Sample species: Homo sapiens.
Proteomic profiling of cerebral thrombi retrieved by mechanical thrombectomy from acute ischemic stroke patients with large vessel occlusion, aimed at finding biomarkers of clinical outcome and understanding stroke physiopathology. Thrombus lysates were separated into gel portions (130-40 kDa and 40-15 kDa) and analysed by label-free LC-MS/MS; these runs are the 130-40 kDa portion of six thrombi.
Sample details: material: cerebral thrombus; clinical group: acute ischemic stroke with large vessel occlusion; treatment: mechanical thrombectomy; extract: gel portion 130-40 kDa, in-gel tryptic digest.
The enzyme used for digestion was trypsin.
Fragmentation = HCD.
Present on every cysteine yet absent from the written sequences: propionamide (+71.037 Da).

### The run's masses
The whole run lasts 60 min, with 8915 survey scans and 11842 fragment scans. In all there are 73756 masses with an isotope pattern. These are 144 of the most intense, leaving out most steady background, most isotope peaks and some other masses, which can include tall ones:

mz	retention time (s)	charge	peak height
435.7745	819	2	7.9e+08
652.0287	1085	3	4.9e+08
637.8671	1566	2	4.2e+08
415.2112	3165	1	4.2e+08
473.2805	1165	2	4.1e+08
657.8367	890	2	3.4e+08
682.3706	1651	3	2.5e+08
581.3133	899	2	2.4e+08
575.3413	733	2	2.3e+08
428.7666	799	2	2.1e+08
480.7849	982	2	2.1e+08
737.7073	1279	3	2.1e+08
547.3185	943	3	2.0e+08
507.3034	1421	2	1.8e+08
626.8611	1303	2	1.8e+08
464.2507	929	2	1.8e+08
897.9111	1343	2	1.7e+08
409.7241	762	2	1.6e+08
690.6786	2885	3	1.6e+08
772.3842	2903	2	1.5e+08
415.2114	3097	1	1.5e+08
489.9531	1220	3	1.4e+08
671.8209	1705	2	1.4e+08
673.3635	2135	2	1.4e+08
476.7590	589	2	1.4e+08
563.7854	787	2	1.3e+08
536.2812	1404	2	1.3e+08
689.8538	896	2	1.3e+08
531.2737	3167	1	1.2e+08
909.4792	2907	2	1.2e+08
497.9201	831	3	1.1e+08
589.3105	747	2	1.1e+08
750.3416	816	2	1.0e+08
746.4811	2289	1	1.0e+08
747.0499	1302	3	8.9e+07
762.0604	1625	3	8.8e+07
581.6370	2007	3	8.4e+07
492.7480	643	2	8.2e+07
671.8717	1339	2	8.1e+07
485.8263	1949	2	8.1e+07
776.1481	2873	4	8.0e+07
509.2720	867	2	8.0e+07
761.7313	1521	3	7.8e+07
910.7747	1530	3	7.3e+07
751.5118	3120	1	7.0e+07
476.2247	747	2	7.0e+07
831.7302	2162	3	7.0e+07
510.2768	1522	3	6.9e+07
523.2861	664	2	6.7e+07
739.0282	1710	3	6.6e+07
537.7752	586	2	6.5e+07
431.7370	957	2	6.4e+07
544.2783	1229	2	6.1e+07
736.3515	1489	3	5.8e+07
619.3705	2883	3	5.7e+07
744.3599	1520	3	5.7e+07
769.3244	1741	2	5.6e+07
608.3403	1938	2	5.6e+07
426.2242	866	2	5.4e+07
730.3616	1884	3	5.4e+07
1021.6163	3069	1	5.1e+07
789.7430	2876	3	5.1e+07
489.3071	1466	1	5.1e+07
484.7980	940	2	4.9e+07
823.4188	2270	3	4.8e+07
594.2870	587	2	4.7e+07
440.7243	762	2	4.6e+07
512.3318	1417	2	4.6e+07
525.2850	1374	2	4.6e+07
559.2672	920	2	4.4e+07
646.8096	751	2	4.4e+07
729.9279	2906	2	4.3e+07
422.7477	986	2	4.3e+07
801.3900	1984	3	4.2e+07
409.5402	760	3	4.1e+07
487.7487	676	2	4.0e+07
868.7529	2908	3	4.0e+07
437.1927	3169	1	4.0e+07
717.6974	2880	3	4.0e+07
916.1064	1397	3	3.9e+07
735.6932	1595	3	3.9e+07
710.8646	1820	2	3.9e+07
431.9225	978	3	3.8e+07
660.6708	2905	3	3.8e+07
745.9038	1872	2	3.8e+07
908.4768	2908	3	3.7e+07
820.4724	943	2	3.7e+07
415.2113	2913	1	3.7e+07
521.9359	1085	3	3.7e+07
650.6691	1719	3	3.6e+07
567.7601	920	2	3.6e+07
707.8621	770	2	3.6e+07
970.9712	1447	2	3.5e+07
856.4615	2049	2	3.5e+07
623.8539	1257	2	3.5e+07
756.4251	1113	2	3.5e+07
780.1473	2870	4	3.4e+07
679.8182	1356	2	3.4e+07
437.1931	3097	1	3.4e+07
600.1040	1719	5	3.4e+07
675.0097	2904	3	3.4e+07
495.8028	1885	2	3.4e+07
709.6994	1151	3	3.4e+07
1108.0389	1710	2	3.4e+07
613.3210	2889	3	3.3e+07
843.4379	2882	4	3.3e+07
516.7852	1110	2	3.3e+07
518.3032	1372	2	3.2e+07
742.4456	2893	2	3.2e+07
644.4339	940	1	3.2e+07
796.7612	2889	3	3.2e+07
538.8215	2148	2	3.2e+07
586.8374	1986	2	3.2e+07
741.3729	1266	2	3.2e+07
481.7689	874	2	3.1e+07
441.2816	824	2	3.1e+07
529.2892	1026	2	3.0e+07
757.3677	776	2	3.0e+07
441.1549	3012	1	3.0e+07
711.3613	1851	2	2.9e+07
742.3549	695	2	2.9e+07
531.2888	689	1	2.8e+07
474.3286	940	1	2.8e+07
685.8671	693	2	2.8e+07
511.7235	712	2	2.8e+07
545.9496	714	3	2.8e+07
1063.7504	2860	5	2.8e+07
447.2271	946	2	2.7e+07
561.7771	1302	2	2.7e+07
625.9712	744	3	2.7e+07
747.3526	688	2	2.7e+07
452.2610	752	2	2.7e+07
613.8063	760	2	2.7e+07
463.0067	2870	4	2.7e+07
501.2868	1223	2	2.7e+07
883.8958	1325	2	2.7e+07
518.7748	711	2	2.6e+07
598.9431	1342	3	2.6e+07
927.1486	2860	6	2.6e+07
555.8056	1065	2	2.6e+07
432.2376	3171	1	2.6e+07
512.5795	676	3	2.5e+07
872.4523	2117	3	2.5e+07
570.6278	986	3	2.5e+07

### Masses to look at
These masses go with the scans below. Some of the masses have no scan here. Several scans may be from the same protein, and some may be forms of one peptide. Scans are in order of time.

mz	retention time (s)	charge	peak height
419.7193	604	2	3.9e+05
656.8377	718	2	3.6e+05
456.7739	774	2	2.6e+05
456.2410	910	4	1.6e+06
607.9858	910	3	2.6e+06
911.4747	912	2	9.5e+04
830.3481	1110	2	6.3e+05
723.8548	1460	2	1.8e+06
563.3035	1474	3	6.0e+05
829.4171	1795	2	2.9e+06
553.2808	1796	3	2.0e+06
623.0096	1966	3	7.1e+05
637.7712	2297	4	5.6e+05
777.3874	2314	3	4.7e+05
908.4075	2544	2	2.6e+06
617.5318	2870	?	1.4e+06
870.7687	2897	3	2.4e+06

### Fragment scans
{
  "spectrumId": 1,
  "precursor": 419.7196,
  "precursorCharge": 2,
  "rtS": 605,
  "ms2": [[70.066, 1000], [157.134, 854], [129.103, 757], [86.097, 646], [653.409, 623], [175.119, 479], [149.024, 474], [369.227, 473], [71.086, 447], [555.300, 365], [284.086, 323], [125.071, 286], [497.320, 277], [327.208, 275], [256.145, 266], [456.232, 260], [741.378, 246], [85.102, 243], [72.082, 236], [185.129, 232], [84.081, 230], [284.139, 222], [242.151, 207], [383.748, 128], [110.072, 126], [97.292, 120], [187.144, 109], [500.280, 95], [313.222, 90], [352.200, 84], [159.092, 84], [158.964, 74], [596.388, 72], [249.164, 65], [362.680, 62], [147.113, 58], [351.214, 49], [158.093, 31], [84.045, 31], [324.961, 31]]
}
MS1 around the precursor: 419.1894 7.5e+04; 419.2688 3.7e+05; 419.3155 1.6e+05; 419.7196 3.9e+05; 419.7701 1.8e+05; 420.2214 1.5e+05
Peaks accounted for:
ion	m/z
y1 +R	175.119
y4 +SGH	456.232
y5 +V	555.300
y6 +W	741.378
b2 +PW	284.139
y1-NH3	158.093
y6-NH3 2+	362.680
a2	256.145
imm(P)	70.066
imm(V)	72.082
imm(H)	110.072
imm(W)	159.092
Suggested sequence: PWVSGHR
Estimated confidence: 95%
Competing matches: none
Protein: Coagulation factor XIII A chain (F13A1, P00488)

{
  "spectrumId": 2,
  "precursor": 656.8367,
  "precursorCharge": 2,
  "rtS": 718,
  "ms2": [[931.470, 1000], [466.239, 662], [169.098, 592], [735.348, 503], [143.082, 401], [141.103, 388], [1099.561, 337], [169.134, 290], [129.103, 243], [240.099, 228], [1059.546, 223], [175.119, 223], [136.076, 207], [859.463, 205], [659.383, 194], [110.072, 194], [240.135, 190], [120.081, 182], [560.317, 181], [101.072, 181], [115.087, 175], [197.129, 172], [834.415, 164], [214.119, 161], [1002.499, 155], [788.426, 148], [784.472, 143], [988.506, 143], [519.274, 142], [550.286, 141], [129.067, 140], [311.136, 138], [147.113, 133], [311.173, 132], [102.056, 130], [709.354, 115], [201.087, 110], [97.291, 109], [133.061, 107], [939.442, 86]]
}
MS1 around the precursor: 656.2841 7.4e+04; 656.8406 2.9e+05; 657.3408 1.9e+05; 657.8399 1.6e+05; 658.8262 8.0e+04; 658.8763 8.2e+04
Peaks accounted for:
ion	m/z
y1 +R	175.119
y4 +AVC	519.274
y6 +SE	735.348
y7 +V	834.415
y8 +P	931.470
y8 2+	466.239
y9 +A	1002.499
y10 +P	1099.561
y10 2+	550.286
b2 +AA	143.082
b3 +A	214.119
b4 +P	311.173
b7-H2O	560.317
a2	115.087
int AP-CO	141.103
int AP	169.098
int PV-CO	169.134
int PV	197.129
int EA	201.087
int AAP	240.135
imm(E)	102.056
Suggested sequence: AAAPAPVSEAVCR
Estimated confidence: 99%
Competing matches: none
Protein: Calpastatin (CAST, P20810)

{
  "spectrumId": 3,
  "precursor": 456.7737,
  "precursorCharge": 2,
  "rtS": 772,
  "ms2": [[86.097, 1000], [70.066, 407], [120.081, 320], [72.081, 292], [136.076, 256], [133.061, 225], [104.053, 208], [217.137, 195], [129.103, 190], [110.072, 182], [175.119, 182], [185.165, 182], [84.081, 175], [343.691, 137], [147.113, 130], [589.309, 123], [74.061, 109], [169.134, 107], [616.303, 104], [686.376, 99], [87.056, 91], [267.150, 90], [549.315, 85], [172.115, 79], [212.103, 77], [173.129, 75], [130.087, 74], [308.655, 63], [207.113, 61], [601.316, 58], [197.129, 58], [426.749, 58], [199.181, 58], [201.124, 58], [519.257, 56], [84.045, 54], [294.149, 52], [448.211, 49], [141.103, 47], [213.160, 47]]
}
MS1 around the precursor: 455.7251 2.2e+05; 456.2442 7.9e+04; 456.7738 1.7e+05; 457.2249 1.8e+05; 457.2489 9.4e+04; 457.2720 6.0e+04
Peaks accounted for:
ion	m/z
y1 +R	175.119
y4 +NFI	549.315
y5 +H	686.376
y5 2+	343.691
a2	199.181
imm(L/I)	86.097
imm(N)	87.056
imm(H)	110.072
imm(F)	120.081
Suggested sequence: IIHNFIR
Estimated confidence: 95%
Competing matches: none
Protein: LanC-like protein 2 (LANCL2, Q9NS86)

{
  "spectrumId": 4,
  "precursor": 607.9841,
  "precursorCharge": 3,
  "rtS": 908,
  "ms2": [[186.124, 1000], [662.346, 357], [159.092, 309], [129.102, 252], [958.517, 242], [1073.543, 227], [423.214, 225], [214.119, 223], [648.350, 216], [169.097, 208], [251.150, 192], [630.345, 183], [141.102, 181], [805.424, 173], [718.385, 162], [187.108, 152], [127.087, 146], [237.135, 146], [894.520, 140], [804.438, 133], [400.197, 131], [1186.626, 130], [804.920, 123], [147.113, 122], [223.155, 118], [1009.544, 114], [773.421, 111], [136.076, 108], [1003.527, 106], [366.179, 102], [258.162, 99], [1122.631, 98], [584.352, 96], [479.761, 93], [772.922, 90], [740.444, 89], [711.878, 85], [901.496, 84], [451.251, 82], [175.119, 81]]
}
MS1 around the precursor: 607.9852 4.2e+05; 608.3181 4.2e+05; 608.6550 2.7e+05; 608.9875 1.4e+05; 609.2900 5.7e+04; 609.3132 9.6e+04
Peaks accounted for:
ion	m/z
y1 +K	147.113
y5	648.350
y7 +GV	804.438
y8 +P	901.496
y8 2+	451.251
y9 +G	958.517
y9 2+	479.761
y10 +D	1073.543
y11 +L	1186.626
y12 2+ +H	662.346
y13 2+ +V	711.878
y14 2+ +W	804.920
b2 +NV	214.119
b3 +W	400.197
y1-H2O	129.102
y5-CH4SO	584.352
y5-H2O	630.345
y7-CH4SO	740.444
y9-CH4SO	894.520
y10-CH4SO	1009.544
y11-CH4SO	1122.631
y14-CH4SO 2+	772.922
a2	186.124
int HL-CO	223.155
int VH	237.135
int HL	251.150
int HLD	366.179
int WVH	423.214
imm(W)	159.092
y14-CH4SO 2+ isotope	773.421
y14 2+ isotope	805.424
Suggested sequence: NVWVHLDGPGVTRPM[Oxidation]K
Estimated confidence: 99%
Competing matches: none
Protein: Coagulation factor XIII A chain (F13A1, P00488)

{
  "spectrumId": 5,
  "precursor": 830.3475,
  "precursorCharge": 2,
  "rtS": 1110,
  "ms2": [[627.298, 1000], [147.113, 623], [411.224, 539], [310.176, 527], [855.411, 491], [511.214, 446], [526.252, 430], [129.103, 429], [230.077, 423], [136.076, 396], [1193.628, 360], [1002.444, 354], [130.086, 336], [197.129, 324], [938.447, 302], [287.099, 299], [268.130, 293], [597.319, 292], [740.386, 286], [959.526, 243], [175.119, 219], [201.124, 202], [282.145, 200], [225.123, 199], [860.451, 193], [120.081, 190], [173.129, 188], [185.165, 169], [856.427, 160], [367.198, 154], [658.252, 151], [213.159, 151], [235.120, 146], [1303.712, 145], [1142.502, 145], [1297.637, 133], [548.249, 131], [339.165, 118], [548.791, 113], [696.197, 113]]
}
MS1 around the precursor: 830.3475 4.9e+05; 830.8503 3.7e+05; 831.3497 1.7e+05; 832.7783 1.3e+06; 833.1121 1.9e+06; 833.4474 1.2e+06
Peaks accounted for:
ion	m/z
y1 +K	147.113
y2 +Y	310.176
y3 +T	411.224
y4 +D	526.252
y5 +T	627.298
y6 +I	740.386
y7 +D	855.411
y8 +M[Oxidation]	1002.444
b2 +[Gln->pyro-Glu]-QI	225.123
b3 +G	282.145
b4 +G	339.165
b6 +DG	511.214
b7 +M[Oxidation]	658.252
y1-H2O	129.103
y1-NH3	130.086
y8-CH4SO	938.447
y10-CH4SO	1142.502
a2	197.129
int GGD	230.077
int GGDG	287.099
imm(Y)	136.076
Suggested sequence: [Gln->pyro-Glu]-QIGGDGM[Oxidation]M[Oxidation]DITDTYK
Estimated confidence: 99%
Competing matches: none
Protein: Coagulation factor XIII A chain (F13A1, P00488)

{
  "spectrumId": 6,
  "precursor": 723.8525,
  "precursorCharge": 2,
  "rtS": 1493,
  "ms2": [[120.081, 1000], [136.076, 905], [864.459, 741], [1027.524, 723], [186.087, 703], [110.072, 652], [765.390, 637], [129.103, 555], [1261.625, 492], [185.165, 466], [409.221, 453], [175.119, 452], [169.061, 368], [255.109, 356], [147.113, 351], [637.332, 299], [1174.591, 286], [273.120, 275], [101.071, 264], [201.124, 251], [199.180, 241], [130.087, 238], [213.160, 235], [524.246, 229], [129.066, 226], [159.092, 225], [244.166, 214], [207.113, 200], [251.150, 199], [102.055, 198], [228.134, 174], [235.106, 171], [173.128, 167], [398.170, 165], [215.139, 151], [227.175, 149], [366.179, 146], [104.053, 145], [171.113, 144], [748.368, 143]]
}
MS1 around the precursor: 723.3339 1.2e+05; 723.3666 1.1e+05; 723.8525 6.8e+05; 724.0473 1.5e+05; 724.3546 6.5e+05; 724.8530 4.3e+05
Peaks accounted for:
ion	m/z
y1 +R	175.119
y3 +FS	409.221
y4 +D	524.246
y5 +I	637.332
y6 +Q	765.390
y7 +V	864.459
y8 +Y	1027.524
y9 +F	1174.591
y10 +S	1261.625
b2 +GQ	186.087
b3 +S	273.120
y6-NH3	748.368
b2-NH3	169.061
b3-H2O	255.109
int SF-CO	207.113
int VQ	228.134
int SF	235.106
int SFY	398.170
imm(Q)	101.071
imm(F)	120.081
imm(Y)	136.076
Suggested sequence: GQSFYVQIDFSR
Estimated confidence: 99%
Competing matches: none
Protein: Coagulation factor XIII A chain (F13A1, P00488)

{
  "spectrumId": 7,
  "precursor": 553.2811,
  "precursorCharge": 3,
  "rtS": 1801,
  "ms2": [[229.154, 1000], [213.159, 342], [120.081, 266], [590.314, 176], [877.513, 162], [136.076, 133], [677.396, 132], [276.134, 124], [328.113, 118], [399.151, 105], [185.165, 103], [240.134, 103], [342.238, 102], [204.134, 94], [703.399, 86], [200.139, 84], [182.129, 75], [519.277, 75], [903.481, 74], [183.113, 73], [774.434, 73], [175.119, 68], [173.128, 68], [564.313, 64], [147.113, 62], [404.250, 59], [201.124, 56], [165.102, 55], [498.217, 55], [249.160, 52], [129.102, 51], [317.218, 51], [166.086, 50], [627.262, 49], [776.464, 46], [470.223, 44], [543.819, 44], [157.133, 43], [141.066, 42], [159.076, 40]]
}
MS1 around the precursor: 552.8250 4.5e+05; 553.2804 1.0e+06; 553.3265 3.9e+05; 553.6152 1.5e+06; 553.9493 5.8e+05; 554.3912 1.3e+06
Peaks accounted for:
ion	m/z
y1 +K	147.113
y2 +G	204.134
y3 +L	317.218
y4 +S	404.250
y5 +D	519.277
y6 +A	590.314
y7 +L	703.399
y8 +A	774.434
y9 +E	903.481
b2 +GT	159.076
b5 +VPD	470.223
y1-H2O	129.102
b2-H2O	141.066
b3-H2O	240.134
int PDD	328.113
int PDDA	399.151
int PDDAV	498.217
int PDDAVE	627.262
Suggested sequence: GTVPDDAVEALADSLGK
Estimated confidence: 99%
Competing matches: none
Protein: Calpastatin (CAST, P20810)
Looks chimeric with: QVTVLELFR (2+), giving y1 175.119, y4 564.313, y5 677.396, y6 776.464, y7 877.513

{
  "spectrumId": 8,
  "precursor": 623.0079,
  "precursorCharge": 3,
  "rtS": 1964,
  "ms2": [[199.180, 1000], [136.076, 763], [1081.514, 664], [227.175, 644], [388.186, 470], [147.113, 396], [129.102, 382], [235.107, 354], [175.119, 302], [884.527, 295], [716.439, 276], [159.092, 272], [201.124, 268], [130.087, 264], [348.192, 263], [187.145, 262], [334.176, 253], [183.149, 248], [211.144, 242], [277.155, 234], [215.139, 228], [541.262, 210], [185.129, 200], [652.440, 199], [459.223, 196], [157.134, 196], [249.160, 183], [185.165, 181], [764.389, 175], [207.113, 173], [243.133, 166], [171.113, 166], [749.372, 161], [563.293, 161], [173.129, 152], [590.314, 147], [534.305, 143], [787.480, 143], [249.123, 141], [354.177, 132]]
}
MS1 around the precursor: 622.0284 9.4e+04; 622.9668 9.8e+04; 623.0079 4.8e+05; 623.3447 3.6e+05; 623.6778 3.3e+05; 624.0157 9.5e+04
Peaks accounted for:
ion	m/z
y1 +K	147.113
y13 2+	764.389
b2 +LL	227.175
y1-H2O	129.102
y1-NH3	130.087
a2	199.180
int IGY	334.176
imm(Y)	136.076
imm(W)	159.092
Suggested sequence: LLIGYENGTVVFWDLK
Estimated confidence: 60%
Competing matches: none
Protein: Syntaxin-binding protein 5-like (STXBP5L, Q9Y2K9), if the peptide is right

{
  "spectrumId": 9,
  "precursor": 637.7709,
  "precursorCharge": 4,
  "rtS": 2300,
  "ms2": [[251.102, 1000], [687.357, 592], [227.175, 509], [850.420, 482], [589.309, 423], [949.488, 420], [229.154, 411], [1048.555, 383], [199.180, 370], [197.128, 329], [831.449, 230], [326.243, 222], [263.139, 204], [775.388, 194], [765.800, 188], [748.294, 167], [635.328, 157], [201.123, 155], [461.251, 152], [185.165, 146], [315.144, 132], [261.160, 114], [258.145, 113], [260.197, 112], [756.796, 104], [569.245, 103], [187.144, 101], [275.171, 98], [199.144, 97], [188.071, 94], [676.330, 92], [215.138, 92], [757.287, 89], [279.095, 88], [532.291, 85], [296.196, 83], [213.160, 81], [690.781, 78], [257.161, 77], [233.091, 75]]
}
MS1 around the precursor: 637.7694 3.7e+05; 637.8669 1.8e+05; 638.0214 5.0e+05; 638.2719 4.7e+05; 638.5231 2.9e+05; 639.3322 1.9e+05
Peaks accounted for:
ion	m/z
y2 +QK	275.171
y3 +W	461.251
y4 +A	532.291
y5 +G	589.309
y6 +W	775.388
y12 2+	765.800
b2 +DY	279.095
y2-H2O	257.161
y2-NH3	258.145
y12-H2O 2+	756.796
y12-NH3 2+	757.287
a2	251.102
int PVV	296.196
int WGA	315.144
Suggested sequence: DYPVVSIEDPFDQDDWGAWQK and a calcium ion in place of two protons (+37.947 Da), position not fixed by the fragments
Estimated confidence: 40%
Competing matches: none
Protein: Alpha-enolase (ENO1, P06733), if the peptide is right

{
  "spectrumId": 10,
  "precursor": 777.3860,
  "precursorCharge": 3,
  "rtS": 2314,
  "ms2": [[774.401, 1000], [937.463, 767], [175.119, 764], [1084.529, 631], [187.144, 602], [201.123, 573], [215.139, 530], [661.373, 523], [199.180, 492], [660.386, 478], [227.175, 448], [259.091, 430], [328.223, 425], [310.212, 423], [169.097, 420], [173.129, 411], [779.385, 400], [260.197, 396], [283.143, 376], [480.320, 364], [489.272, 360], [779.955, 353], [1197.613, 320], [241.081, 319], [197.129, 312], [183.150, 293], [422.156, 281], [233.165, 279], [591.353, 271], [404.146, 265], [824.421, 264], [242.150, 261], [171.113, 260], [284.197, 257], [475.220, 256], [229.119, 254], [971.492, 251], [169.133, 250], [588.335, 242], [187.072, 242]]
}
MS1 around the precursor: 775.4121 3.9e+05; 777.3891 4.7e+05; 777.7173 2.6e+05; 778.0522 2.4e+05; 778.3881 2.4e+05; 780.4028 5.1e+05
Peaks accounted for:
ion	m/z
y2 +IK	260.197
y4 +ND	489.272
y5 +V	588.335
y7 +GE	774.401
y8 +Y	937.463
y9 +F	1084.529
y10 +I	1197.613
b2 +EE	259.091
b3 +Y	422.156
b2-H2O	241.081
b3-H2O	404.146
Suggested sequence: EEYVLN[Deamidated]DIGVIFYGEVNDIK
Estimated confidence: 80%
Competing matches: none
Protein: Coagulation factor XIII A chain (F13A1, P00488), if the peptide is right

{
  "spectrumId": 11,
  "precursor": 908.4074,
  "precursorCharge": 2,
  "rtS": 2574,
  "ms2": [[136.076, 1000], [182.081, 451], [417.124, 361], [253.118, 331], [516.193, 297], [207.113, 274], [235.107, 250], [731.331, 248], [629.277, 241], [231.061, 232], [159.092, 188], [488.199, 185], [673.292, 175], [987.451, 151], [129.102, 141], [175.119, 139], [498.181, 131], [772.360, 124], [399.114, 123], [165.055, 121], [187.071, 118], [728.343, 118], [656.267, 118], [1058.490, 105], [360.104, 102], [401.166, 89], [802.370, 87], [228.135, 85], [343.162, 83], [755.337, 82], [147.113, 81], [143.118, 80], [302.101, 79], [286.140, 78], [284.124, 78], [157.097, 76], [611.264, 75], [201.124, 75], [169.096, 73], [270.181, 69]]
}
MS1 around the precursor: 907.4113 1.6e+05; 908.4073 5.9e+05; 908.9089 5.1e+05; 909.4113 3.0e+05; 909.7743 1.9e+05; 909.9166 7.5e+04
Peaks accounted for:
ion	m/z
y1 +Y	182.081
y2 +A	253.118
b2 +DD	231.061
b3 +E	360.104
b4 +G	417.124
b5 +V	516.193
b6 +L	629.277
b7 +V	728.343
y2-H2O	235.107
b4-H2O	399.114
b5-H2O	498.181
b6-H2O	611.264
a5	488.199
int GV-CO	129.102
int GV	157.097
int EG	187.071
int NI	228.135
int GVL	270.181
int EGV	286.140
int DNI	343.162
int DEGV	401.166
imm(Y)	136.076
imm(W)	159.092
Suggested sequence: DDEGVLVGSWDNIYAY
Estimated confidence: 99%
Competing matches: none
Protein: Coagulation factor XIII A chain (F13A1, P00488)

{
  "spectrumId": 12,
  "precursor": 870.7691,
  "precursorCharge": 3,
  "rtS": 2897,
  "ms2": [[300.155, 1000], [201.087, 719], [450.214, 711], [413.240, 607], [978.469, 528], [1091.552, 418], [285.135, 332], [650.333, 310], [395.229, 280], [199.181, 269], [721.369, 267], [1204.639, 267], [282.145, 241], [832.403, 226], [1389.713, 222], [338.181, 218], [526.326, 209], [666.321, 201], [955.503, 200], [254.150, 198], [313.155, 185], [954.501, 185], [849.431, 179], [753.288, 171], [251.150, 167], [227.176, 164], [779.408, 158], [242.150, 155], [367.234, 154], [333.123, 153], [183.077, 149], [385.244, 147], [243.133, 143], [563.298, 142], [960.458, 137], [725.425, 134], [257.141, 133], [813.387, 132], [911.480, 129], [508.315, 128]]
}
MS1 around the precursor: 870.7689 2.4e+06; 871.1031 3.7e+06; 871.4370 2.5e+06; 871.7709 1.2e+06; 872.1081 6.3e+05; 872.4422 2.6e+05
Peaks accounted for:
ion	m/z
y2 +FF	313.155
y3 +H	450.214
y4 +L	563.298
y5 +S	650.333
y6 +A	721.369
y7 +Q	849.431
y8 +E	978.469
y9 +L	1091.552
y10 +L	1204.639
y12 +GQ	1389.713
b2 +EA	201.087
b3 +V	300.155
b4 +L	413.240
b5 +I	526.326
b7 +QA	725.425
b9 +GE	911.480
y7-NH3	832.403
y8-H2O	960.458
b2-H2O	183.077
b3-H2O	282.145
b4-H2O	395.229
b5-H2O	508.315
a4	385.244
int LI-CO	199.181
int LI	227.176
int IQ	242.150
int LE	243.133
int LH	251.150
int HF-CO	257.141
int HF	285.135
int M[Oxidation]GQ	333.123
int SLH	338.181
Suggested sequence: EAVLIQAGEYM[Oxidation]GQLLEQASLHFF
Estimated confidence: 99%
Competing matches: none
Protein: Coagulation factor XIII A chain (F13A1, P00488)

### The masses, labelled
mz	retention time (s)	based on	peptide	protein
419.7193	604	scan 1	PWVSGHR	F13A1
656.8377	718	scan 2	AAAPAPVSEAVCR	CAST
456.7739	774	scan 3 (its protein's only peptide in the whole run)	IIHNFIR	LANCL2 (rests on one peptide)
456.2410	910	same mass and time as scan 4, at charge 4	NVWVHLDGPGVTRPM[Oxidation]K	F13A1
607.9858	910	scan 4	NVWVHLDGPGVTRPM[Oxidation]K	F13A1
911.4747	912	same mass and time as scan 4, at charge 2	NVWVHLDGPGVTRPM[Oxidation]K	F13A1
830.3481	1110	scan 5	[Gln->pyro-Glu]-QIGGDGM[Oxidation]M[Oxidation]DITDTYK	F13A1
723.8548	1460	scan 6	GQSFYVQIDFSR	F13A1
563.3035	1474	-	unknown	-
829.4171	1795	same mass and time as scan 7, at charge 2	GTVPDDAVEALADSLGK	CAST
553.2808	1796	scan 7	GTVPDDAVEALADSLGK	CAST
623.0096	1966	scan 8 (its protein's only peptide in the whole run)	LLIGYENGTVVFWDLK (uncertain)	STXBP5L, if the peptide is right (rests on one peptide)
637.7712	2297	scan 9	DYPVVSIEDPFDQDDWGAWQK, carrying a calcium ion in place of two protons (+37.947 Da) at an undetermined site (only a guess)	ENO1, if the peptide is right
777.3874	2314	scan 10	EEYVLN[Deamidated]DIGVIFYGEVNDIK (uncertain)	F13A1, if the peptide is right
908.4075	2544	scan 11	DDEGVLVGSWDNIYAY	F13A1
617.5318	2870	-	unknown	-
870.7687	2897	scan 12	EAVLIQAGEYM[Oxidation]GQLLEQASLHFF	F13A1

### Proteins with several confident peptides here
- Scans 1, 4, 5, 6, 11 and 12: 6 peptides of Coagulation factor XIII A chain (F13A1, P00488). These scans cover residues 80-91, 271-286, 469-483, 586-608, 663-678 and 698-704 of its 732 residues. Scan 10 may belong here too.
- Scans 2 and 7: 2 peptides of Calpastatin (CAST, P20810). These scans cover residues 397-409 and 427-443 of its 708 residues.